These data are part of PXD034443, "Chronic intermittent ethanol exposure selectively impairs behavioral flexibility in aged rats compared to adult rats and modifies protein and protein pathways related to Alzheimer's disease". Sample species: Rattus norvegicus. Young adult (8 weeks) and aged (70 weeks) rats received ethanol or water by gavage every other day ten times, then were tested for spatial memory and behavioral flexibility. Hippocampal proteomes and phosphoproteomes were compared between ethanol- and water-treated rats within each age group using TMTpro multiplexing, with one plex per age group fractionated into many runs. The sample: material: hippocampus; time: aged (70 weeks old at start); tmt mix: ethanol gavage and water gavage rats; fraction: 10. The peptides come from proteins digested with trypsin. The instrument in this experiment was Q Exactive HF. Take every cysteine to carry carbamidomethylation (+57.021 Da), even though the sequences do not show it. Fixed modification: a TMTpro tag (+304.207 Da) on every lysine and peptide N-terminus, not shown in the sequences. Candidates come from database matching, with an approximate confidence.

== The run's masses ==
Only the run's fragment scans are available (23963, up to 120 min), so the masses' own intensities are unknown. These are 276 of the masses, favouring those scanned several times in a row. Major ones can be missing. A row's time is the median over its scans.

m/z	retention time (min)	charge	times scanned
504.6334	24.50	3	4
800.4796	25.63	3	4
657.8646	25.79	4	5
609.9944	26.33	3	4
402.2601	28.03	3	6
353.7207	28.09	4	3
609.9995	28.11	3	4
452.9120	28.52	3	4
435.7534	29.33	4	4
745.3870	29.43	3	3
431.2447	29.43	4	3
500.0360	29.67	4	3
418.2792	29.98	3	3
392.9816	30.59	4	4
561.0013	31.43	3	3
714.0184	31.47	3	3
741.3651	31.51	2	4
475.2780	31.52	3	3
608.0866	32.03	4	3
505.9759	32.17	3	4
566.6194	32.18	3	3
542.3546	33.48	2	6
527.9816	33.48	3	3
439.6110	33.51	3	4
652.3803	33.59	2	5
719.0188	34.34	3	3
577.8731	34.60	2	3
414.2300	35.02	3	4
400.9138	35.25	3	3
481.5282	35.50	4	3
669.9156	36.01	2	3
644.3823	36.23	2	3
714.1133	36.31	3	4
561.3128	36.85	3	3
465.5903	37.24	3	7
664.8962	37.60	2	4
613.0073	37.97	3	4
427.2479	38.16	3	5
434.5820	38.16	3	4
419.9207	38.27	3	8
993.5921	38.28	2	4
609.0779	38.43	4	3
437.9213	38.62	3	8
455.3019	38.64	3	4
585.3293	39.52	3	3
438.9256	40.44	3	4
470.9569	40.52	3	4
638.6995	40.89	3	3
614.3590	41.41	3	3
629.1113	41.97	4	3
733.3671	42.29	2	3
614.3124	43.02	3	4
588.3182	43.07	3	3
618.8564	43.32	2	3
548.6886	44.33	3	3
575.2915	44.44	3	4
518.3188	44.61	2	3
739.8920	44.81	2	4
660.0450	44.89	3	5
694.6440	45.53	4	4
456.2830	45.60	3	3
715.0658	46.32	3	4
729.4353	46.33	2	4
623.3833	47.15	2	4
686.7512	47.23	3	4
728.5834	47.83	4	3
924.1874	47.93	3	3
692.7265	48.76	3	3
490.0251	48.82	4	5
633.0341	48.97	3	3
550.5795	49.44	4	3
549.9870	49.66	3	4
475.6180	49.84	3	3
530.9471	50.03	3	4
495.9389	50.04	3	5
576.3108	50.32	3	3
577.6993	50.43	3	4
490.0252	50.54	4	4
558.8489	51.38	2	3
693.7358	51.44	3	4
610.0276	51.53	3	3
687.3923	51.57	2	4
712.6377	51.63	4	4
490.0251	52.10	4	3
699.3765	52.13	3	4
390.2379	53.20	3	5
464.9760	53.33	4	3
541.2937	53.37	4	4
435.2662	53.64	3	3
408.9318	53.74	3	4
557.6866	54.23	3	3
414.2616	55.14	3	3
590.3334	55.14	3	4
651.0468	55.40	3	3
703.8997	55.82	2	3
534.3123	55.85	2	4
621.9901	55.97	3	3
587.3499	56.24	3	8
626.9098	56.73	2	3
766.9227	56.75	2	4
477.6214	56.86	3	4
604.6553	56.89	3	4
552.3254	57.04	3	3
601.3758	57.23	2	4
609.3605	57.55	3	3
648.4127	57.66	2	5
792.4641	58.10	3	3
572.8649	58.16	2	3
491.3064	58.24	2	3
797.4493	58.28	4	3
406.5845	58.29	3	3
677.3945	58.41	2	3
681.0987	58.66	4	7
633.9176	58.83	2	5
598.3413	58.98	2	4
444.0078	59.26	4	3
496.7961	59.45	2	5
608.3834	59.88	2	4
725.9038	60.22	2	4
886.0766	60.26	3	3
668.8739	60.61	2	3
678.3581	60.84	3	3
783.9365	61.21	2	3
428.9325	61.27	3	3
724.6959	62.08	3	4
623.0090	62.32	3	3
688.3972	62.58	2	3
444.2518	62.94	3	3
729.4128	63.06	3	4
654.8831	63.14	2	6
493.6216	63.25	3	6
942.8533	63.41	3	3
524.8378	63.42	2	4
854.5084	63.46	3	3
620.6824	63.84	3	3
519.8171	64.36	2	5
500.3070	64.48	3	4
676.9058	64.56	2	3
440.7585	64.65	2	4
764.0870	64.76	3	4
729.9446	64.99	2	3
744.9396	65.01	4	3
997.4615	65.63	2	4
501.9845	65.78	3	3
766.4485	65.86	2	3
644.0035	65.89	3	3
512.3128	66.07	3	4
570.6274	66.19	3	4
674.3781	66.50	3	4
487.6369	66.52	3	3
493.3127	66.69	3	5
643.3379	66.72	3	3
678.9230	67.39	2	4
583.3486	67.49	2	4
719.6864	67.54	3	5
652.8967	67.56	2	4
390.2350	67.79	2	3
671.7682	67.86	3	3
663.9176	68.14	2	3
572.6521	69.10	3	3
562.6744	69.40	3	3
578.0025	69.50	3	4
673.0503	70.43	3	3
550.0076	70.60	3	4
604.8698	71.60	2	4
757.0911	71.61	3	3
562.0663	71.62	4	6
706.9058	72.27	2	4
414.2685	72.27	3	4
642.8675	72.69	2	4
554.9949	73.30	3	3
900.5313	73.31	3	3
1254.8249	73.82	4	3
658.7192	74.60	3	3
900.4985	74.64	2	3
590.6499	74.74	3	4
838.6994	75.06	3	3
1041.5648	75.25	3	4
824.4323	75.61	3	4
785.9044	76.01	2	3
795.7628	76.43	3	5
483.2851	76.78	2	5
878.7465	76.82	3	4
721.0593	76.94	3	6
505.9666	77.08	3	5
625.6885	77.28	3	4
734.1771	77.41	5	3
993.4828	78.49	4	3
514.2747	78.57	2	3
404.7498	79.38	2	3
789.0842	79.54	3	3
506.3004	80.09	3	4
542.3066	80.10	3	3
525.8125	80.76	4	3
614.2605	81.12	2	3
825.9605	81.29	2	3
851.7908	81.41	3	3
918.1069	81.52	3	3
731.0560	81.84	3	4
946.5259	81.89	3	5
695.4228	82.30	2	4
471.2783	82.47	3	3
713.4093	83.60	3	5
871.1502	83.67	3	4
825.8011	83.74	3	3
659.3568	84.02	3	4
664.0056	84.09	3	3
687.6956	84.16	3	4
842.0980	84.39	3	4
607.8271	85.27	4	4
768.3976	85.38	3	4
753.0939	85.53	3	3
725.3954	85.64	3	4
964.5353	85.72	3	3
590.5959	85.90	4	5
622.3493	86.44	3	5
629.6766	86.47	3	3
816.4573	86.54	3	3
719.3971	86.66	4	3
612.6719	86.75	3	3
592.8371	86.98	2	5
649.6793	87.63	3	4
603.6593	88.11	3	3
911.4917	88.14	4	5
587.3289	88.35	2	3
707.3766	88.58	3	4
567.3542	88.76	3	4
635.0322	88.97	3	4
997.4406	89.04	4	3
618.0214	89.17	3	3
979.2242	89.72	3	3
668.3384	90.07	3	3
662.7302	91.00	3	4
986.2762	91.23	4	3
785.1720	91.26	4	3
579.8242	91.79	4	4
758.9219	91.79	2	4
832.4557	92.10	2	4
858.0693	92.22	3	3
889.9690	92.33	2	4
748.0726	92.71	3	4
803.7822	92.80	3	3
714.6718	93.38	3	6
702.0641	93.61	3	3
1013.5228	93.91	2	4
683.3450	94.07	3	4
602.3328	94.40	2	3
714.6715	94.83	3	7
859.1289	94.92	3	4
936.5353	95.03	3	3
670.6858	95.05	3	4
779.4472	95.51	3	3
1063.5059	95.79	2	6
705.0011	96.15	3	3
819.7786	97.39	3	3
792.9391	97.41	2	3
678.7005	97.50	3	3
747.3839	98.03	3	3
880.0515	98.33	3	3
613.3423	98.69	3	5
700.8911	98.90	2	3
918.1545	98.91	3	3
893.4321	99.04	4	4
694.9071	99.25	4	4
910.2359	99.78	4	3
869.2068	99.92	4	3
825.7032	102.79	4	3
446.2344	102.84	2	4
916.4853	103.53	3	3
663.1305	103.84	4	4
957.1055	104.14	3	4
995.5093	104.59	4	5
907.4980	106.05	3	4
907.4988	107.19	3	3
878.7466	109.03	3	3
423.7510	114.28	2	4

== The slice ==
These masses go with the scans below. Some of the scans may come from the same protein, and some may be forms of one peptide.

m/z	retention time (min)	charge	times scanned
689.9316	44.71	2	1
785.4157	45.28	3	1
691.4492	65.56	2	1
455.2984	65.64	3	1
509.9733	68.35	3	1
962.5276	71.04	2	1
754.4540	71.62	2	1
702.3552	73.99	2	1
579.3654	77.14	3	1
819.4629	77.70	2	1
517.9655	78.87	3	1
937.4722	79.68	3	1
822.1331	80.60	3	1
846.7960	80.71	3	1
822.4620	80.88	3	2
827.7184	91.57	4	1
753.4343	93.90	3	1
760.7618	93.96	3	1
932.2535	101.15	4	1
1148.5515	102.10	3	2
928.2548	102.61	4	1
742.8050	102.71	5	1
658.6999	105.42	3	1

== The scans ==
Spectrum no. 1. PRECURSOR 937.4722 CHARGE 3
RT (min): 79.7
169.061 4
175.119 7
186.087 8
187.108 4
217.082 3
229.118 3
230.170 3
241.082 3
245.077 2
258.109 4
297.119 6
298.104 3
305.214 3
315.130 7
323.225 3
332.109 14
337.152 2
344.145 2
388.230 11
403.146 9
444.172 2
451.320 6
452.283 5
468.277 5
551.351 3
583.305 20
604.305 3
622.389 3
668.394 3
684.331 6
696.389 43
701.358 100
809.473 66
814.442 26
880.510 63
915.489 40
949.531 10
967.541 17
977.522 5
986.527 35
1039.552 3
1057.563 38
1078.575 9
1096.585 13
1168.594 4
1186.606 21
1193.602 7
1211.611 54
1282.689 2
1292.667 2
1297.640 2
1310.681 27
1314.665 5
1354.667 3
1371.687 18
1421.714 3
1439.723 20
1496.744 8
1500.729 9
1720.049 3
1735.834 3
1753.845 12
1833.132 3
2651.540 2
Candidate: YDILASEDVEGQEAATLPSEGGVR (confident)
Source protein: CD2 antigen cytoplasmic tail-binding protein 2 (Cd2bp2, F7FJA7)
Assigned peaks: [(175.119, "y1"), (388.230, "y4"), (604.305, "y6"), (701.358, "y7"), (814.442, "y8"), (915.489, "y9"), (986.527, "y10"), (1057.563, "y11"), (1186.606, "y12"), (1314.665, "y13"), (1371.687, "y14"), (1500.729, "y15"), (468.277, "b1"), (583.305, "b2"), (696.389, "b3"), (809.473, "b4"), (880.510, "b5"), (967.541, "b6"), (1096.585, "b7"), (1211.611, "b8"), (1310.681, "b9"), (1439.723, "b10"), (1496.744, "b11"), (1753.845, "b13"), (684.331, "y7-NH3"), (1039.552, "y11-H2O"), (1168.594, "y12-H2O"), (1297.640, "y13-NH3"), (1354.667, "y14-NH3"), (949.531, "b6-H2O"), (1078.575, "b7-H2O"), (1193.602, "b8-H2O"), (1292.667, "b9-H2O"), (1421.714, "b10-H2O"), (1735.834, "b13-H2O"), (668.394, "a3"), (1282.689, "a9"), (186.087, "internal GQ"), (217.082, "internal SE"), (229.118, "internal DI"), (245.077, "internal ED"), (258.109, "internal QE"), (297.119, "internal EGQ-H2O"), (315.130, "internal EGQ"), (332.109, "internal SED"), (344.145, "internal EDV"), (403.146, "internal ASED"), (444.172, "internal EGQE"), (305.214, "intact tag")]

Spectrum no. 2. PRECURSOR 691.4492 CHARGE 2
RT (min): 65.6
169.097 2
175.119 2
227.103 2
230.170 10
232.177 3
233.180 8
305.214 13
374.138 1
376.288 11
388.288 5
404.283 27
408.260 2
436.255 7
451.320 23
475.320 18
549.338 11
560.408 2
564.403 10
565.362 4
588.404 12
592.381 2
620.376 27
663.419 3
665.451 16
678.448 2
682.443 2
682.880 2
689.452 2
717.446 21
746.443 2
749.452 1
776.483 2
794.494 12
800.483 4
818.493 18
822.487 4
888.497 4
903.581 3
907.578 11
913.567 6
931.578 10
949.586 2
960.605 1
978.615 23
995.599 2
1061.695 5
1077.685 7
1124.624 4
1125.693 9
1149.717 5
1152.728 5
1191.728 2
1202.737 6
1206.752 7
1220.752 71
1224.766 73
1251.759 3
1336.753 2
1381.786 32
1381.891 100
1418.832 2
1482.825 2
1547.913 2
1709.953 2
Candidate: VALETLK (confident)
Source protein: Leucine-rich PPR motif-containing protein, mitochondrial (Lrpprc, Q5SGE0)
Assigned peaks: [(451.320, "y1"), (564.403, "y2"), (665.451, "y3"), (794.494, "y4"), (907.578, "y5"), (978.615, "y6"), (404.283, "b1"), (475.320, "b2"), (588.404, "b3"), (717.446, "b4"), (818.493, "b5"), (931.578, "b6"), (776.483, "y4-H2O"), (960.605, "y6-H2O"), (800.483, "b5-H2O"), (913.567, "b6-H2O"), (376.288, "a1"), (560.408, "a3"), (689.452, "a4"), (903.581, "a6"), (682.443, "parent-H2O++"), (1381.891, "parent"), (305.214, "intact tag")]

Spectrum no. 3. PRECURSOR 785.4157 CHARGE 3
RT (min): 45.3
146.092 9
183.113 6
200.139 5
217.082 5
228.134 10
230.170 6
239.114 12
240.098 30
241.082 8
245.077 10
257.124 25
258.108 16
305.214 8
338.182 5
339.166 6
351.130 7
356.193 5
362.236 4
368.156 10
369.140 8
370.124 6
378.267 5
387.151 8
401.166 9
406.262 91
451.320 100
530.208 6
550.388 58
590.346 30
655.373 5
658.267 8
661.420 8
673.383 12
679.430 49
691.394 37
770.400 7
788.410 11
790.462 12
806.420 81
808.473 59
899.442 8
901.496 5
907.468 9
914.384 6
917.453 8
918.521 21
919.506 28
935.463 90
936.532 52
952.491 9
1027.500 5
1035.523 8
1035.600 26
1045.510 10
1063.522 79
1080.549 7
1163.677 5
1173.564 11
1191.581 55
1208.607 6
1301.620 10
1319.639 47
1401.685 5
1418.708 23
Candidate: TPSTDEQQQVQEEVK (confident)
Source protein: Small membrane A-kinase anchor protein (C9h2orf88, A0ABK0LCK5)
Assigned peaks: [(451.320, "y1"), (550.388, "y2"), (679.430, "y3"), (808.473, "y4"), (936.532, "y5"), (1035.600, "y6"), (406.262, "b1"), (590.346, "b3"), (691.394, "b4"), (806.420, "b5"), (935.463, "b6"), (1063.522, "b7"), (1191.581, "b8"), (1319.639, "b9"), (1418.708, "b10"), (661.420, "y3-H2O"), (790.462, "y4-H2O"), (918.521, "y5-H2O"), (919.506, "y5-NH3"), (673.383, "b4-H2O"), (788.410, "b5-H2O"), (917.453, "b6-H2O"), (1045.510, "b7-H2O"), (1173.564, "b8-H2O"), (1301.620, "b9-H2O"), (1401.685, "b10-NH3"), (378.267, "a1"), (907.468, "a6"), (1035.523, "a7"), (200.139, "internal QV-CO"), (217.082, "internal TD"), (228.134, "internal QV"), (240.098, "internal EQ-H2O"), (245.077, "internal DE"), (257.124, "internal QQ"), (258.108, "internal EQ"), (356.193, "internal QQV"), (369.140, "internal QEE-H2O"), (387.151, "internal QEE"), (401.166, "internal PSTD"), (530.208, "internal PSTDE"), (658.267, "internal PSTDEQ"), (305.214, "intact tag")]

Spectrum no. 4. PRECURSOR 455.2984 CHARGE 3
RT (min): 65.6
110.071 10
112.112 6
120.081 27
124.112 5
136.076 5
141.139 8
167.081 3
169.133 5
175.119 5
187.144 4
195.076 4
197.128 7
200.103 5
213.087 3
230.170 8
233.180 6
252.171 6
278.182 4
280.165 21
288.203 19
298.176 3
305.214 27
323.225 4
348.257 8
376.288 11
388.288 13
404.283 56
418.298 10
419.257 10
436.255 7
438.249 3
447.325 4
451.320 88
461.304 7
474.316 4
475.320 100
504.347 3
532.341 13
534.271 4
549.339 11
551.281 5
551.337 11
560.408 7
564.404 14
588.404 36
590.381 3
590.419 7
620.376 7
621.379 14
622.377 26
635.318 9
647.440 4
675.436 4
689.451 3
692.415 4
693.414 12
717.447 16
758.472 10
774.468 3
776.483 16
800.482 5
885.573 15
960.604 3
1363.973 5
Against scan 2, this peptide measures about 18.01 Da lighter. The peaks in common include that scan's b1, b2, b3, b4, y1 and y2. Shifted by that mass: that scan's b5 to 800.482, y3 to 647.440, y4 to 776.483, y6 to 960.604.
Candidate: VALET[Dehydrated]LK (probable)
Source protein: Leucine-rich PPR motif-containing protein, mitochondrial (Lrpprc, Q5SGE0)
Assigned peaks: [(451.320, "y1"), (564.404, "y2"), (647.440, "y3"), (776.483, "y4"), (960.604, "y6"), (404.283, "b1"), (475.320, "b2"), (588.404, "b3"), (717.447, "b4"), (800.482, "b5"), (758.472, "y4-H2O"), (376.288, "a1"), (447.325, "a2"), (560.408, "a3"), (689.451, "a4"), (169.133, "internal T[Dehydrated]L-CO"), (195.076, "internal ET[Dehydrated]-H2O"), (197.128, "internal T[Dehydrated]L"), (213.087, "internal ET[Dehydrated]"), (305.214, "intact tag")]

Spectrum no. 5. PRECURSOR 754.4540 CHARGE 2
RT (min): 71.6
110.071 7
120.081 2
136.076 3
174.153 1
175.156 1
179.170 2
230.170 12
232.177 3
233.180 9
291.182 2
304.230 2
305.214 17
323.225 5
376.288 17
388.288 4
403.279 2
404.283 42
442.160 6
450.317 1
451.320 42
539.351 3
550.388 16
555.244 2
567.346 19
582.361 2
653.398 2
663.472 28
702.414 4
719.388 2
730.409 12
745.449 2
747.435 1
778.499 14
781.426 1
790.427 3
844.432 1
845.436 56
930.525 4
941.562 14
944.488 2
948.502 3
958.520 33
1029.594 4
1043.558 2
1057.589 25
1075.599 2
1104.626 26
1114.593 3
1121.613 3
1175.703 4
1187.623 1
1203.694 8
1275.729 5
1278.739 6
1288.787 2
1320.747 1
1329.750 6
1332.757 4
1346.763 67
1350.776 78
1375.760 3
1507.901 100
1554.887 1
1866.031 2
Candidate: VYYDLVK (confident)
Source protein: 2-oxoglutarate dehydrogenase-like, mitochondrial (Ogdhl, D3ZQD3)
Assigned peaks: [(451.320, "y1"), (550.388, "y2"), (663.472, "y3"), (778.499, "y4"), (941.562, "y5"), (1104.626, "y6"), (404.283, "b1"), (567.346, "b2"), (730.409, "b3"), (845.436, "b4"), (958.520, "b5"), (1057.589, "b6"), (376.288, "a1"), (539.351, "a2"), (702.414, "a3"), (930.525, "a5"), (1029.594, "a6"), (745.449, "parent-H2O++"), (1507.901, "parent"), (442.160, "internal YYD"), (555.244, "internal YYDL"), (136.076, "imm. Y"), (305.214, "intact tag")]

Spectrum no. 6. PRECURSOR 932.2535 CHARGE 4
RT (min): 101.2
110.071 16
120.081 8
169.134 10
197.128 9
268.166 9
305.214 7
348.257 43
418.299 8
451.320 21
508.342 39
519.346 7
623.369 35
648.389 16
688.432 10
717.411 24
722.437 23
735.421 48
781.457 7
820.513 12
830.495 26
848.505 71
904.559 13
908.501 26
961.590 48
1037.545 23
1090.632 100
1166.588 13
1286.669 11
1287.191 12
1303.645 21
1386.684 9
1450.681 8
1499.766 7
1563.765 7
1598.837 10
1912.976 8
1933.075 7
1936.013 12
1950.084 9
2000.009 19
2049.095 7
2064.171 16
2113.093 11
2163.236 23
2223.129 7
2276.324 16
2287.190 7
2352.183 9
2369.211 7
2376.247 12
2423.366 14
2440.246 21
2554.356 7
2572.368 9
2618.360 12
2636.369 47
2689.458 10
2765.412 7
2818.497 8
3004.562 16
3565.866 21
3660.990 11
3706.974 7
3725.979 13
Candidate: TIESILEPVAQQISHLVIM[Oxidation]HEEGEVDGK (confident)
Source protein: Vinculin (Vcl, P85972)
Assigned peaks: [(451.320, "y1"), (508.342, "y2"), (623.369, "y3"), (722.437, "y4"), (908.501, "y6"), (1037.545, "y7"), (1166.588, "y8"), (1303.645, "y9"), (1450.681, "y10"), (1563.765, "y11"), (1912.976, "y14"), (2000.009, "y15"), (2113.093, "y16"), (2369.211, "y18"), (2440.246, "y19"), (2636.369, "y21"), (2765.412, "y22"), (519.346, "b2"), (648.389, "b3"), (735.421, "b4"), (848.505, "b5"), (961.590, "b6"), (1090.632, "b7"), (2064.171, "b16"), (2163.236, "b17"), (2276.324, "b18"), (2423.366, "b19"), (2689.458, "b21"), (2818.497, "b22"), (3004.562, "b24"), (1386.684, "y10-CH4SO"), (1499.766, "y11-CH4SO"), (1598.837, "y12-CH4SO"), (1936.013, "y15-CH4SO"), (2049.095, "y16-CH4SO"), (2223.129, "y17-H2O"), (2352.183, "y18-NH3"), (2376.247, "y19-CH4SO"), (2572.368, "y21-CH4SO"), (2618.360, "y21-H2O"), (717.411, "b4-H2O"), (830.495, "b5-H2O"), (1933.075, "b15-H2O"), (820.513, "a5"), (3725.979, "parent"), (169.134, "internal PV-CO"), (197.128, "internal PV"), (268.166, "internal PVA"), (110.071, "imm. H"), (305.214, "intact tag")]

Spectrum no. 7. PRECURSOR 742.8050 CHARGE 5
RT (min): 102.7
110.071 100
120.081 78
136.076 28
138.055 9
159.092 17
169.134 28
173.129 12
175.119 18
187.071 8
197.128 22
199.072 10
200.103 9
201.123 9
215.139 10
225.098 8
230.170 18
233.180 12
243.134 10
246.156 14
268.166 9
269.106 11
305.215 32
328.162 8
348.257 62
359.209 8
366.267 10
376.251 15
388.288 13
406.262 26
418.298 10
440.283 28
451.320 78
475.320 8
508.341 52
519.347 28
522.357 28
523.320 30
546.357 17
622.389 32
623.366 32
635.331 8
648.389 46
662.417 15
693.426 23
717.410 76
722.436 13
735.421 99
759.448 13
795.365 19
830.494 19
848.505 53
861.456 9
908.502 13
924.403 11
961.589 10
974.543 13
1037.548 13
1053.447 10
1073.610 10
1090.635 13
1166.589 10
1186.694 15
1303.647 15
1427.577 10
Relative to scan 6, the neutral mass is about 16.00 Da lighter. Shared peaks include scan 6's y1, y2, y3, y4, y6, y7, y8 and y9.
Candidate: TIESILEPVAQQISHLVIMHEEGEVDGK (confident)
Source protein: Vinculin (Vcl, P85972)
Assigned peaks: [(451.320, "y1"), (508.341, "y2"), (623.366, "y3"), (722.436, "y4"), (908.502, "y6"), (1037.548, "y7"), (1166.589, "y8"), (1303.647, "y9"), (406.262, "b1"), (519.347, "b2"), (648.389, "b3"), (735.421, "b4"), (848.505, "b5"), (961.589, "b6"), (1090.635, "b7"), (717.410, "b4-H2O"), (830.494, "b5-H2O"), (1073.610, "b17-NH3++"), (169.134, "internal PV-CO"), (173.129, "internal SI-CO"), (187.071, "internal EG"), (197.128, "internal PV"), (200.103, "internal AQ"), (201.123, "internal SI"), (215.139, "internal IE-CO"), (225.098, "internal SH"), (243.134, "internal IE"), (268.166, "internal PVA"), (269.106, "internal MH"), (328.162, "internal AQQ"), (110.071, "imm. H"), (305.215, "intact tag")]

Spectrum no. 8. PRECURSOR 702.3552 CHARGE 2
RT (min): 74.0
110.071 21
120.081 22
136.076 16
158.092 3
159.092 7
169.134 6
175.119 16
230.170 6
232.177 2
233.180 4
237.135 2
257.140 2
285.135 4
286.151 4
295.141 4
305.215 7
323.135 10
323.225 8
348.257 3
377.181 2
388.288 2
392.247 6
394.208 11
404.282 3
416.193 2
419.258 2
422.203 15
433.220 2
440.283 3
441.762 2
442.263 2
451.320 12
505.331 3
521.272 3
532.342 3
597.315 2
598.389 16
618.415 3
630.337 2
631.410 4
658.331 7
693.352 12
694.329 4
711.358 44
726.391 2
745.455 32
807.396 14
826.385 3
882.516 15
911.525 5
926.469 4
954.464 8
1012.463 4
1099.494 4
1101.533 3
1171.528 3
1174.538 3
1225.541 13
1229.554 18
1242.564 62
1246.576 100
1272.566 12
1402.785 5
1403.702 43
Candidate: SWDNFFQR (confident)
Source protein: 2-oxoglutarate dehydrogenase-like, mitochondrial (Ogdhl, D3ZQD3)
Assigned peaks: [(175.119, "y1"), (597.315, "y4"), (711.358, "y5"), (826.385, "y6"), (1012.463, "y7"), (392.247, "b1"), (693.352, "b3"), (807.396, "b4"), (954.464, "b5"), (1101.533, "b6"), (158.092, "y1-NH3"), (286.151, "y2-NH3"), (433.220, "y3-NH3"), (694.329, "y5-NH3"), (926.469, "a5"), (1403.702, "parent"), (120.081, "imm. F"), (159.092, "imm. W"), (305.215, "intact tag")]

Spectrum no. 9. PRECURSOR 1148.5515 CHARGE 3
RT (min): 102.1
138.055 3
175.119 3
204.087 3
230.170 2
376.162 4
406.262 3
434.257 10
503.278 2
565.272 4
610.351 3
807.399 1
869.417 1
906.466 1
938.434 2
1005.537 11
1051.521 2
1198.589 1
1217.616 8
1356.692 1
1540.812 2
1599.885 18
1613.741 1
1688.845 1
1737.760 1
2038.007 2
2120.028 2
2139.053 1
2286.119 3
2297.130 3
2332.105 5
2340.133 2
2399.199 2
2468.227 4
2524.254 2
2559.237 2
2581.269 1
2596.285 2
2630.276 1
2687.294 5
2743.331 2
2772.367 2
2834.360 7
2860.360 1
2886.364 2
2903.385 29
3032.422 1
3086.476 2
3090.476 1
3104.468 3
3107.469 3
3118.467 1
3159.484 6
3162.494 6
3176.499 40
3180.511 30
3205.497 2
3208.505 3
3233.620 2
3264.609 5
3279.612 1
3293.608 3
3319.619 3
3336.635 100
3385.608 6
Candidate: not identified

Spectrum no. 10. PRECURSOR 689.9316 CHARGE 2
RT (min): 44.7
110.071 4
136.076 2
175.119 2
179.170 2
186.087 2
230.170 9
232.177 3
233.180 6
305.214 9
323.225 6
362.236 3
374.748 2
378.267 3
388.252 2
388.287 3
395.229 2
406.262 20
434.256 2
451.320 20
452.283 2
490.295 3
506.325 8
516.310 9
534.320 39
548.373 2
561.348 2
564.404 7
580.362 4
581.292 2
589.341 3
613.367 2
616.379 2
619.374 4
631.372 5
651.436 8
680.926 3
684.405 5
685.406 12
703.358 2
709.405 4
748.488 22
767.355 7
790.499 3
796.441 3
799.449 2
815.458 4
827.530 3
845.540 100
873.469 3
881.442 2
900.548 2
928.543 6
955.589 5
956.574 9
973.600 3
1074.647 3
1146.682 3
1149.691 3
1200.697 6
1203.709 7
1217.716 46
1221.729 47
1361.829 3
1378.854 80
Candidate: TQPPSLK (confident)
Source protein: Sprouty-related protein with EVH-1 domain 1 (Spred1, A6HP93)
Assigned peaks: [(451.320, "y1"), (564.404, "y2"), (651.436, "y3"), (748.488, "y4"), (374.748, "y4++"), (845.540, "y5"), (973.600, "y6"), (406.262, "b1"), (534.320, "b2"), (631.372, "b3"), (815.458, "b5"), (928.543, "b6"), (827.530, "y5-H2O"), (955.589, "y6-H2O"), (956.574, "y6-NH3"), (516.310, "b2-H2O"), (613.367, "b3-H2O"), (378.267, "a1"), (506.325, "a2"), (900.548, "a6"), (680.926, "parent-H2O++"), (1378.854, "parent"), (395.229, "internal PPSL"), (305.214, "intact tag")]

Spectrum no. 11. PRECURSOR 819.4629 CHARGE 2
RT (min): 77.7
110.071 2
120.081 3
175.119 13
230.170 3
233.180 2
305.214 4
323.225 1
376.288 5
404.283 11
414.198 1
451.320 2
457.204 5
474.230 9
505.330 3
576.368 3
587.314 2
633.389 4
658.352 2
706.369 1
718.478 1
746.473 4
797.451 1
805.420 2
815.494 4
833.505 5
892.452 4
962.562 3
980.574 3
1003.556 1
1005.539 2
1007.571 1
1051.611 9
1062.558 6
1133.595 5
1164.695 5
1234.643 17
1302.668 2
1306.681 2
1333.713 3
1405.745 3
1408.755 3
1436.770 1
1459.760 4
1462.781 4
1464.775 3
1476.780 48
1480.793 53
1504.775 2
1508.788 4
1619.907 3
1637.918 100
Candidate: VTAGISFAIPSDR (confident)
Source protein: Serine protease HTR4 (Htra4, D3ZKF5)
Assigned peaks: [(175.119, "y1"), (474.230, "y4"), (587.314, "y5"), (658.352, "y6"), (805.420, "y7"), (892.452, "y8"), (1005.539, "y9"), (1062.558, "y10"), (1133.595, "y11"), (1234.643, "y12"), (404.283, "b1"), (505.330, "b2"), (576.368, "b3"), (633.389, "b4"), (746.473, "b5"), (833.505, "b6"), (980.574, "b7"), (1051.611, "b8"), (1164.695, "b9"), (457.204, "y4-NH3"), (815.494, "b6-H2O"), (962.562, "b7-H2O"), (376.288, "a1"), (718.478, "a5"), (1637.918, "parent"), (120.081, "imm. F"), (305.214, "intact tag")]

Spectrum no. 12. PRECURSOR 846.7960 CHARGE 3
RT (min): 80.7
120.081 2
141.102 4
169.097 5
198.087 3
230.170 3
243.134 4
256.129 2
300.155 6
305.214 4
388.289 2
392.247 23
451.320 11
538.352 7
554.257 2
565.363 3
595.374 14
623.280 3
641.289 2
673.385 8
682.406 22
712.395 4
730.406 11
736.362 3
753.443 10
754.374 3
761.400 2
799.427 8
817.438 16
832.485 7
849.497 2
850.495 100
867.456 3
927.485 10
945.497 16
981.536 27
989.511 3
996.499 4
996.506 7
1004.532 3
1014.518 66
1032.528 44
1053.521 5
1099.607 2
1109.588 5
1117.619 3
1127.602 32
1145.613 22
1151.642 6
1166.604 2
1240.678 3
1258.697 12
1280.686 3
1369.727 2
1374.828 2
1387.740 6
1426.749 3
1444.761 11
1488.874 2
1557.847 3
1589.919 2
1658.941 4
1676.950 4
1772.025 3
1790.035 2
Candidate: SPPSGSQSLLEGIMPASGSK (confident)
Source protein: Tankyrase 1 binding protein 1 (Tnks1bp1, D3ZF26)
Assigned peaks: [(451.320, "y1"), (538.352, "y2"), (595.374, "y3"), (682.406, "y4"), (753.443, "y5"), (850.495, "y6"), (981.536, "y7"), (1151.642, "y9"), (1280.686, "y10"), (392.247, "b1"), (673.385, "b4"), (730.406, "b5"), (817.438, "b6"), (945.497, "b7"), (1032.528, "b8"), (1145.613, "b9"), (1258.697, "b10"), (1387.740, "b11"), (1444.761, "b12"), (1557.847, "b13"), (832.485, "y6-H2O"), (712.395, "b5-H2O"), (799.427, "b6-H2O"), (927.485, "b7-H2O"), (1014.518, "b8-H2O"), (1127.602, "b9-H2O"), (1240.678, "b10-H2O"), (1369.727, "b11-H2O"), (1426.749, "b12-H2O"), (1004.532, "a8"), (1117.619, "a9"), (141.102, "internal PA-CO"), (169.097, "internal PA"), (243.134, "internal LE"), (256.129, "internal PAS"), (300.155, "internal LEG"), (554.257, "internal PPSGSQ"), (305.214, "intact tag")]

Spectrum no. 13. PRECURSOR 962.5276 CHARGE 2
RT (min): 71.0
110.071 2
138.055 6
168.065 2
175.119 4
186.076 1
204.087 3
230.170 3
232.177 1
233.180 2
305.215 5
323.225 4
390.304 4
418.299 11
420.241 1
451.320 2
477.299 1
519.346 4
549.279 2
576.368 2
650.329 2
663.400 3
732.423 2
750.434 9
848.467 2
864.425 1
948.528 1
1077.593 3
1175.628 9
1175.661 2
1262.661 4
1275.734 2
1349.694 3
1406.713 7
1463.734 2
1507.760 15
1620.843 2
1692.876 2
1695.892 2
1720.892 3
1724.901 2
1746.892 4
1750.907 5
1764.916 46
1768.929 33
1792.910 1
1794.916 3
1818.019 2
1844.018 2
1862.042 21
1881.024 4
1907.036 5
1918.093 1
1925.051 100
Candidate: LTGSSPTQVVTCLTR (probable)
Source protein: Nischarin (Nisch, Q4G017)
Assigned peaks: [(175.119, "y1"), (549.279, "y4"), (650.329, "y5"), (848.467, "y7"), (418.299, "b1"), (519.346, "b2"), (576.368, "b3"), (663.400, "b4"), (750.434, "b5"), (948.528, "b7"), (1175.661, "b9"), (732.423, "b5-H2O"), (390.304, "a1"), (305.215, "intact tag")]

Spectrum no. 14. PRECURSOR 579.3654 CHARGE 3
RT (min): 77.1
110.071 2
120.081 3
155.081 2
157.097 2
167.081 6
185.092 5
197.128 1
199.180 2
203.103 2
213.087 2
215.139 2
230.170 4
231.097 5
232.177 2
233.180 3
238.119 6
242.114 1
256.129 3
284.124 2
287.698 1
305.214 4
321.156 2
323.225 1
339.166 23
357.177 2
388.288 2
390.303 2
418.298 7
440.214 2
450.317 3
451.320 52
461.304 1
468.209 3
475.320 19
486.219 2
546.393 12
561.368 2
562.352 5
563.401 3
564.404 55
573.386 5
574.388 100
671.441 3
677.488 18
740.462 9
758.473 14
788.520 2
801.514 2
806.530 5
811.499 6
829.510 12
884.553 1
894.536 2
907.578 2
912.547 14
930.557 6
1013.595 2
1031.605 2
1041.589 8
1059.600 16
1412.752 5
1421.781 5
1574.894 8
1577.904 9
Candidate: IGVPSATEIIK (confident)
Source protein: Nucleolar RNA helicase 2 (Ddx21, Q3B8Q1)
Assigned peaks: [(451.320, "y1"), (564.404, "y2"), (677.488, "y3"), (806.530, "y4"), (907.578, "y5"), (418.298, "b1"), (475.320, "b2"), (574.388, "b3"), (671.441, "b4"), (758.473, "b5"), (829.510, "b6"), (930.557, "b7"), (1059.600, "b8"), (788.520, "y4-H2O"), (740.462, "b5-H2O"), (811.499, "b6-H2O"), (912.547, "b7-H2O"), (1041.589, "b8-H2O"), (390.303, "a1"), (546.393, "a3"), (801.514, "a6"), (1031.605, "a8"), (157.097, "internal GV"), (167.081, "internal PS-H2O"), (185.092, "internal PS"), (197.128, "internal VP"), (203.103, "internal TE-CO"), (213.087, "internal TE-H2O"), (231.097, "internal TE"), (238.119, "internal PSA-H2O"), (256.129, "internal PSA"), (357.177, "internal PSAT"), (486.219, "internal PSATE"), (305.214, "intact tag")]

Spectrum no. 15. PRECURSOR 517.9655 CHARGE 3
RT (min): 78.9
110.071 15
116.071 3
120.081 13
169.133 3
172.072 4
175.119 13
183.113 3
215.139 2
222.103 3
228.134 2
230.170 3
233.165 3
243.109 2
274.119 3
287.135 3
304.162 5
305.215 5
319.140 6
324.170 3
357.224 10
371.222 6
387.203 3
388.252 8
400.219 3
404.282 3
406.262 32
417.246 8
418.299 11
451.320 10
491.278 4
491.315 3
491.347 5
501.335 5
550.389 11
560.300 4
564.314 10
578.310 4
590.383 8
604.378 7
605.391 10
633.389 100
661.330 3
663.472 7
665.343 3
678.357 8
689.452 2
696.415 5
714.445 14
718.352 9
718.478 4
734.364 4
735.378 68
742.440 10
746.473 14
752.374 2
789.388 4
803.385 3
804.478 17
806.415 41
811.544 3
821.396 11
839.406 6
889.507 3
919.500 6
Candidate: TLNLAGNFLER (confident)
Source protein: Nischarin (Nisch, Q4G017)
Assigned peaks: [(175.119, "y1"), (304.162, "y2"), (417.246, "y3"), (564.314, "y4"), (678.357, "y5"), (735.378, "y6"), (806.415, "y7"), (919.500, "y8"), (406.262, "b1"), (633.389, "b3"), (746.473, "b4"), (287.135, "y2-NH3"), (400.219, "y3-NH3"), (661.330, "y5-NH3"), (718.352, "y6-NH3"), (789.388, "y7-NH3"), (501.335, "b2-H2O"), (491.347, "a2"), (605.391, "a3"), (718.478, "a4"), (172.072, "internal GN"), (228.134, "internal LN"), (243.109, "internal AGN"), (319.140, "internal GNF"), (120.081, "imm. F"), (305.215, "intact tag")]

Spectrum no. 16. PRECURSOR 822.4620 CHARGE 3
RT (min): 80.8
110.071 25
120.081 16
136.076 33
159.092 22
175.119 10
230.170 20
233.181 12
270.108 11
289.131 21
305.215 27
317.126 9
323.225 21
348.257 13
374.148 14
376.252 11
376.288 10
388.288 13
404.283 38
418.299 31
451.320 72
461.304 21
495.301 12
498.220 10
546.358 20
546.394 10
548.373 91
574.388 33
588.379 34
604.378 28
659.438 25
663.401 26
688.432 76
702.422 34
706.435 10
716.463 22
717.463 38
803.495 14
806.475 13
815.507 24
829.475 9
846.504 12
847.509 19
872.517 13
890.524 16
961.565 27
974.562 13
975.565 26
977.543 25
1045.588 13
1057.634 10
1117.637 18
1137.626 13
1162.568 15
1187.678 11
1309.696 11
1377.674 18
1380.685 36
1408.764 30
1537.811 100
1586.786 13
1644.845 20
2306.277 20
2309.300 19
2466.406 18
Candidate: LWIEQYGN[Deamidated]VEIINHK (probable)
Source protein: Oxysterol-binding protein-related protein 1 (Osbpl1a, Q8K4M9)
Assigned peaks: [(451.320, "y1"), (588.379, "y2"), (702.422, "y3"), (815.507, "y4"), (1057.634, "y6"), (418.299, "b1"), (604.378, "b2"), (717.463, "b3"), (846.504, "b4"), (974.562, "b5"), (1137.626, "b6"), (110.071, "imm. H"), (136.076, "imm. Y"), (159.092, "imm. W"), (305.215, "intact tag")]

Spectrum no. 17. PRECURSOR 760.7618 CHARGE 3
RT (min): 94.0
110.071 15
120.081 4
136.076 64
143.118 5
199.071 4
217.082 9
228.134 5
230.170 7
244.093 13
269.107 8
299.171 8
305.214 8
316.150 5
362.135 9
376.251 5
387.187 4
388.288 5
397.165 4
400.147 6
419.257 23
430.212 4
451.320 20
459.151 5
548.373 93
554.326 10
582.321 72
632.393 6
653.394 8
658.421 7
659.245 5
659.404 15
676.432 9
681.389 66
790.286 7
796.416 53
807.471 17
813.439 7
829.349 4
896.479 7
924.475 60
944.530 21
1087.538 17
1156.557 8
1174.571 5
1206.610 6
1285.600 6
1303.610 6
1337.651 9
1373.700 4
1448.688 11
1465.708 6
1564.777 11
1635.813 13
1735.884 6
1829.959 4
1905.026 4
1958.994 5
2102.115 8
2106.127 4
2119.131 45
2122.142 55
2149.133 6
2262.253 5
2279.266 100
Candidate: no peptide assigned

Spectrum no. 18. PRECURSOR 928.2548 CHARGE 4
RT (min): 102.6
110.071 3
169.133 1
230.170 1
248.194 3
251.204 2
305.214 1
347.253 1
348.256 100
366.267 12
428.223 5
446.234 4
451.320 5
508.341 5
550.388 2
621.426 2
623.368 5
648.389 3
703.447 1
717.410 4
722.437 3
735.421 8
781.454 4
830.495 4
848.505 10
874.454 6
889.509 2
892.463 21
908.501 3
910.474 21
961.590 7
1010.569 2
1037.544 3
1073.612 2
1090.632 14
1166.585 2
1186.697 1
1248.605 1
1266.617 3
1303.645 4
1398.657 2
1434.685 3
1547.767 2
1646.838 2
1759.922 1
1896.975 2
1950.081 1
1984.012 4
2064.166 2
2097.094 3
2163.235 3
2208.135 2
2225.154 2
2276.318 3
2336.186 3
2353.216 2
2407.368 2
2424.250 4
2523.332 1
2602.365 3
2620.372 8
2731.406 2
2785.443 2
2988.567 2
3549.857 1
The same neutral mass as scan 7, in a different charge state and at about the same time. The peaks in common include scan 7's y1, y2, y3, y4, y6, y7, y8 and y9.
Candidate: TIESILEPVAQQISHLVIMHEEGEVDGK (confident)
Source protein: Vinculin (Vcl, P85972)
Assigned peaks: [(451.320, "y1"), (508.341, "y2"), (623.368, "y3"), (722.437, "y4"), (908.501, "y6"), (1037.544, "y7"), (1166.585, "y8"), (1303.645, "y9"), (1434.685, "y10"), (1547.767, "y11"), (1646.838, "y12"), (1759.922, "y13"), (1896.975, "y14"), (1984.012, "y15"), (2097.094, "y16"), (2225.154, "y17"), (2353.216, "y18"), (2424.250, "y19"), (2523.332, "y20"), (2620.372, "y21"), (648.389, "b3"), (735.421, "b4"), (848.505, "b5"), (961.590, "b6"), (1090.632, "b7"), (2064.166, "b16"), (2163.235, "b17"), (2276.318, "b18"), (2407.368, "b19"), (2988.567, "b24"), (2208.135, "y17-NH3"), (2336.186, "y18-NH3"), (2602.365, "y21-H2O"), (2731.406, "y22-H2O"), (717.410, "b4-H2O"), (830.495, "b5-H2O"), (1073.612, "b17-NH3++"), (110.071, "imm. H"), (305.214, "intact tag")]

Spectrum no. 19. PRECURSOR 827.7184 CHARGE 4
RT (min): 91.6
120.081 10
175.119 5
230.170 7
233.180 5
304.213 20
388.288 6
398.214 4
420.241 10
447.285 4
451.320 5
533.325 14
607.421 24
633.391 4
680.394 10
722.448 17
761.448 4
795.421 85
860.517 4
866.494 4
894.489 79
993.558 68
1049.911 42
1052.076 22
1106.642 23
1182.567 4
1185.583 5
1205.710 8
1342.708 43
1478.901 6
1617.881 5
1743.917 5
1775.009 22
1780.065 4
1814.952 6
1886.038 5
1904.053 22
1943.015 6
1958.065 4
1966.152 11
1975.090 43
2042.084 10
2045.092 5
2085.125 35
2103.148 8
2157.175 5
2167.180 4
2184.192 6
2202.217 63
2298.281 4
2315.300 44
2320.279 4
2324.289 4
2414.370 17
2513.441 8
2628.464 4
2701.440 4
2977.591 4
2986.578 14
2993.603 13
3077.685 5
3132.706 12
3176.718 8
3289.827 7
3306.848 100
Candidate: DLFDVVIVQAEKPNFFN[Deamidated]DKR (probable) / DLFDVVIVQAEKPN[Deamidated]FFNDKR (unlikely)
These differ only in where the modification sits.
Source protein: 5'-nucleotidase domain containing 3 (Nt5dc3, D3ZAI6)
Assigned peaks (first sequence): [(175.119, "y1"), (607.421, "y2"), (304.213, "y2++"), (722.448, "y3"), (1342.708, "y8"), (1775.009, "y9"), (1904.053, "y10"), (1975.090, "y11"), (2103.148, "y12"), (1052.076, "y12++"), (2202.217, "y13"), (2315.300, "y14"), (2414.370, "y15"), (2513.441, "y16"), (2628.464, "y17"), (420.241, "b1"), (533.325, "b2"), (680.394, "b3"), (795.421, "b4"), (894.489, "b5"), (993.558, "b6"), (1106.642, "b7"), (1205.710, "b8"), (1966.152, "b12"), (2701.440, "b18"), (1886.038, "y10-H2O"), (1958.065, "y11-NH3"), (2085.125, "y12-H2O"), (2184.192, "y13-H2O"), (2298.281, "y14-NH3"), (866.494, "a5"), (633.391, "internal AEK"), (761.448, "internal QAEK"), (120.081, "imm. F")]

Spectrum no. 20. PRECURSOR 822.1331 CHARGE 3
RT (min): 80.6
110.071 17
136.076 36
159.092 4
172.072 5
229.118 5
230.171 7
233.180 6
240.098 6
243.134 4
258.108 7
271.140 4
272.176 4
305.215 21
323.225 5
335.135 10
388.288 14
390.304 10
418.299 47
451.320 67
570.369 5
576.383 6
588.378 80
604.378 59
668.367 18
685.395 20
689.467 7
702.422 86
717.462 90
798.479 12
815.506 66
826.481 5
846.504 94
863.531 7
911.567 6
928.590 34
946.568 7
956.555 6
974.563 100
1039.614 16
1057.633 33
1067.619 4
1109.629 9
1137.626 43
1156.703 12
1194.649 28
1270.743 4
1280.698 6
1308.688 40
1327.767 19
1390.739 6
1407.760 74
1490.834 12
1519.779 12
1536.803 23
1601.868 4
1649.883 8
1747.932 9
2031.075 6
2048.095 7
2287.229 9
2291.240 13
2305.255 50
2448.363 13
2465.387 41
Compared with scan 16, the neutral mass is about 0.99 Da lighter. Recurring here: that scan's b4, b5, b6, y1, y2, y3, y4 and y6.
Candidate: LWIEQYGNVEIINHK (confident)
Source protein: Oxysterol-binding protein-related protein 1 (Osbpl1a, Q8K4M9)
Assigned peaks: [(451.320, "y1"), (588.378, "y2"), (702.422, "y3"), (815.506, "y4"), (928.590, "y5"), (1057.633, "y6"), (1156.703, "y7"), (1270.743, "y8"), (1327.767, "y9"), (1490.834, "y10"), (1747.932, "y12"), (418.299, "b1"), (604.378, "b2"), (717.462, "b3"), (846.504, "b4"), (974.563, "b5"), (1137.626, "b6"), (1194.649, "b7"), (1308.688, "b8"), (1407.760, "b9"), (1536.803, "b10"), (1649.883, "b11"), (570.369, "y2-H2O"), (685.395, "y3-NH3"), (798.479, "y4-NH3"), (911.567, "y5-NH3"), (1039.614, "y6-H2O"), (1601.868, "y11-NH3"), (956.555, "b5-H2O"), (1390.739, "b9-NH3"), (1519.779, "b10-NH3"), (390.304, "a1"), (576.383, "a2"), (689.467, "a3"), (946.568, "a5"), (1109.629, "a6"), (1280.698, "a8"), (172.072, "internal GN"), (229.118, "internal VE"), (240.098, "internal EQ-H2O"), (243.134, "internal IE"), (258.108, "internal EQ"), (271.140, "internal GNV"), (335.135, "internal YGN"), (110.071, "imm. H"), (136.076, "imm. Y"), (159.092, "imm. W"), (305.215, "intact tag")]

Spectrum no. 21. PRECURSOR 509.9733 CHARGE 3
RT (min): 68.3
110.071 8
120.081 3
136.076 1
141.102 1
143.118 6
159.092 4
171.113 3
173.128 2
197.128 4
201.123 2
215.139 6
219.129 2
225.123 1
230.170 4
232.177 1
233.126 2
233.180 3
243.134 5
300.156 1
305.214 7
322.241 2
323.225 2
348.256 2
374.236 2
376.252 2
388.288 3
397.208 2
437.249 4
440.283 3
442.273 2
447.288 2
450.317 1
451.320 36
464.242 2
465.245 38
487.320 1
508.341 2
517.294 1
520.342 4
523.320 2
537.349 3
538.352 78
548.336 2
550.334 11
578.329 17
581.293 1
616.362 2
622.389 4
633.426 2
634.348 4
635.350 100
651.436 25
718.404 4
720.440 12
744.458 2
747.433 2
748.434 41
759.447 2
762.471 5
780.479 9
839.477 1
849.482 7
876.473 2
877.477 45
Candidate: CIGLELSK (confident)
Source protein: a variant or close relative of Oxysterol-binding protein-related protein 1 (Osbpl1a, Q8K4M9)
Assigned peaks: [(451.320, "y1"), (538.352, "y2"), (651.436, "y3"), (780.479, "y4"), (447.288, "y5++"), (465.245, "b1"), (578.329, "b2"), (635.350, "b3"), (748.434, "b4"), (877.477, "b5"), (520.342, "y2-H2O"), (633.426, "y3-H2O"), (762.471, "y4-H2O"), (437.249, "a1"), (550.334, "a2"), (720.440, "a4"), (849.482, "a5"), (143.118, "internal IG-CO"), (171.113, "internal IG"), (173.128, "internal LS-CO"), (201.123, "internal LS"), (215.139, "internal LE-CO"), (225.123, "internal LE-H2O"), (243.134, "internal LE"), (300.156, "internal GLE"), (305.214, "intact tag")]

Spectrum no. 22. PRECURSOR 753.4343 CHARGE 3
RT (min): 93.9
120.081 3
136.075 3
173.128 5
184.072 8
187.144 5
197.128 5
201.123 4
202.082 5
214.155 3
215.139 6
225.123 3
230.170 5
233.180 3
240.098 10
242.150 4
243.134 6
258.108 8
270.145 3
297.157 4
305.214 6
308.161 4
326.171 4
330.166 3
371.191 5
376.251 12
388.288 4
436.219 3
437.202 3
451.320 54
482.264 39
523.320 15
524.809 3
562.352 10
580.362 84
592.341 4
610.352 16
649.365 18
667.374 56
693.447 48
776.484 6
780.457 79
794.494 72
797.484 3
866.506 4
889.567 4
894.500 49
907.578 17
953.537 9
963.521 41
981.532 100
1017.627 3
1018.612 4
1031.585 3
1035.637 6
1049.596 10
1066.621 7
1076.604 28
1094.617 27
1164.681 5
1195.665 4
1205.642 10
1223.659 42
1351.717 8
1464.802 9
Candidate: AFSGLNSLEQLTLEK (confident)
Source protein: Leucine rich repeat neuronal 6A, isoform CRA_a (Lingo1, A6J4R0)
Assigned peaks: [(451.320, "y1"), (580.362, "y2"), (693.447, "y3"), (794.494, "y4"), (907.578, "y5"), (1035.637, "y6"), (1164.681, "y7"), (376.251, "b1"), (523.320, "b2"), (610.352, "b3"), (667.374, "b4"), (780.457, "b5"), (894.500, "b6"), (981.532, "b7"), (1094.617, "b8"), (1223.659, "b9"), (1351.717, "b10"), (1464.802, "b11"), (562.352, "y2-H2O"), (776.484, "y4-H2O"), (889.567, "y5-H2O"), (1017.627, "y6-H2O"), (1018.612, "y6-NH3"), (592.341, "b3-H2O"), (649.365, "b4-H2O"), (963.521, "b7-H2O"), (1076.604, "b8-H2O"), (1205.642, "b9-H2O"), (866.506, "a6"), (953.537, "a7"), (1066.621, "a8"), (1195.665, "a9"), (173.128, "internal SL-CO"), (184.072, "internal NS-H2O"), (187.144, "internal LT-CO"), (197.128, "internal LT-H2O"), (201.123, "internal SL"), (202.082, "internal NS"), (214.155, "internal QL-CO"), (215.139, "internal LT"), (225.123, "internal LE-H2O"), (240.098, "internal EQ-H2O"), (242.150, "internal QL"), (243.134, "internal LE"), (258.108, "internal EQ"), (330.166, "internal SLE"), (371.191, "internal LEQ"), (120.081, "imm. F"), (305.214, "intact tag")]

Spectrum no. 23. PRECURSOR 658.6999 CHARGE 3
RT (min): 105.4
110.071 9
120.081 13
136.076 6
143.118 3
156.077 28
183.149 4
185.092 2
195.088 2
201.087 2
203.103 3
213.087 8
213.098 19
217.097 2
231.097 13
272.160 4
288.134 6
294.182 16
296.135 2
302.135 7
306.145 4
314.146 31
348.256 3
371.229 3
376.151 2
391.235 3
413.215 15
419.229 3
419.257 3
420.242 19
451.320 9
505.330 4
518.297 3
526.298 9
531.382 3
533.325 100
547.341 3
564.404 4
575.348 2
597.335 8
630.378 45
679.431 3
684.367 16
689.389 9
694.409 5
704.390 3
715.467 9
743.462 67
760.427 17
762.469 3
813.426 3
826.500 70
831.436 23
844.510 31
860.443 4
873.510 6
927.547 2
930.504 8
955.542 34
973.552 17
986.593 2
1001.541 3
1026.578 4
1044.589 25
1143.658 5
Candidate: DLPITEAVFSALVTGH (confident)
Source protein: Leucine-rich PPR motif-containing protein, mitochondrial (Lrpprc, Q5SGE0)
Assigned peaks: [(156.077, "y1"), (213.098, "y2"), (314.146, "y3"), (413.215, "y4"), (526.298, "y5"), (597.335, "y6"), (684.367, "y7"), (831.436, "y8"), (930.504, "y9"), (1001.541, "y10"), (420.242, "b1"), (533.325, "b2"), (630.378, "b3"), (743.462, "b4"), (844.510, "b5"), (973.552, "b6"), (1044.589, "b7"), (1143.658, "b8"), (195.088, "y2-H2O"), (296.135, "y3-H2O"), (813.426, "y8-H2O"), (826.500, "b5-H2O"), (955.542, "b6-H2O"), (1026.578, "b7-H2O"), (505.330, "a2"), (715.467, "a4"), (201.087, "internal EA"), (203.103, "internal TE-CO"), (213.087, "internal TE-H2O"), (231.097, "internal TE"), (272.160, "internal SAL"), (288.134, "internal FSA-H2O"), (302.135, "internal TEA"), (306.145, "internal FSA"), (371.229, "internal SALV"), (419.229, "internal FSAL"), (110.071, "imm. H"), (120.081, "imm. F")]

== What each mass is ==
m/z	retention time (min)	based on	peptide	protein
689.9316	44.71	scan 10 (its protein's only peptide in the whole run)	TQPPSLK	Spred1 (rests on one peptide)
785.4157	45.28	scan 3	TPSTDEQQQVQEEVK	C9h2orf88
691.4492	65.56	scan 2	VALETLK	Lrpprc
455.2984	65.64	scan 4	VALET[Dehydrated]LK	Lrpprc
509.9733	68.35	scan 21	CIGLELSK	a variant or close relative of Osbpl1a
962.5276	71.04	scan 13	LTGSSPTQVVTCLTR	Nisch
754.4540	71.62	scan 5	VYYDLVK	Ogdhl
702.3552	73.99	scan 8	SWDNFFQR	Ogdhl
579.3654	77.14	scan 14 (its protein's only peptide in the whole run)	IGVPSATEIIK	Ddx21 (rests on one peptide)
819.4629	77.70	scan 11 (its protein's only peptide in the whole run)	VTAGISFAIPSDR	Htra4 (rests on one peptide)
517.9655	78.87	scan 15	TLNLAGNFLER	Nisch
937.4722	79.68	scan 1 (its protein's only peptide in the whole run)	YDILASEDVEGQEAATLPSEGGVR	Cd2bp2 (rests on one peptide)
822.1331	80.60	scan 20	LWIEQYGNVEIINHK	Osbpl1a
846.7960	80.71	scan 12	SPPSGSQSLLEGIMPASGSK	Tnks1bp1
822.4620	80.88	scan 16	LWIEQYGN[Deamidated]VEIINHK	Osbpl1a
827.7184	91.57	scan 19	DLFDVVIVQAEKPNFFN[Deamidated]DKR (site uncertain)	Nt5dc3
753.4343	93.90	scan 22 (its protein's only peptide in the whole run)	AFSGLNSLEQLTLEK	Lingo1 (rests on one peptide)
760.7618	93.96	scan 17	no label	-
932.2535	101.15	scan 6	TIESILEPVAQQISHLVIM[Oxidation]HEEGEVDGK	Vcl
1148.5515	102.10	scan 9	no label	-
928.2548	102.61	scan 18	TIESILEPVAQQISHLVIMHEEGEVDGK	Vcl
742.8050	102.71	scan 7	TIESILEPVAQQISHLVIMHEEGEVDGK	Vcl
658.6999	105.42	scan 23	DLPITEAVFSALVTGH	Lrpprc

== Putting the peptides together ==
- Scans 2, 4 and 23: 2 peptides of Leucine-rich PPR motif-containing protein, mitochondrial (Lrpprc, Q5SGE0). These scans cover residues 226-241 and 1121-1127 of its 1392 residues.
- Scans 5 and 8: 2 peptides of 2-oxoglutarate dehydrogenase-like, mitochondrial (Ogdhl, D3ZQD3). These scans cover residues 69-76 and 894-900 of its 1010 residues.
- Scans 13 and 15: 2 peptides of Nischarin (Nisch, Q4G017). These scans cover residues 360-370 and 1244-1258 of its 1502 residues.
- Scans 16, 20 and 21: 2 peptides of Oxysterol-binding protein-related protein 1 (Osbpl1a, Q8K4M9) or of its close relatives.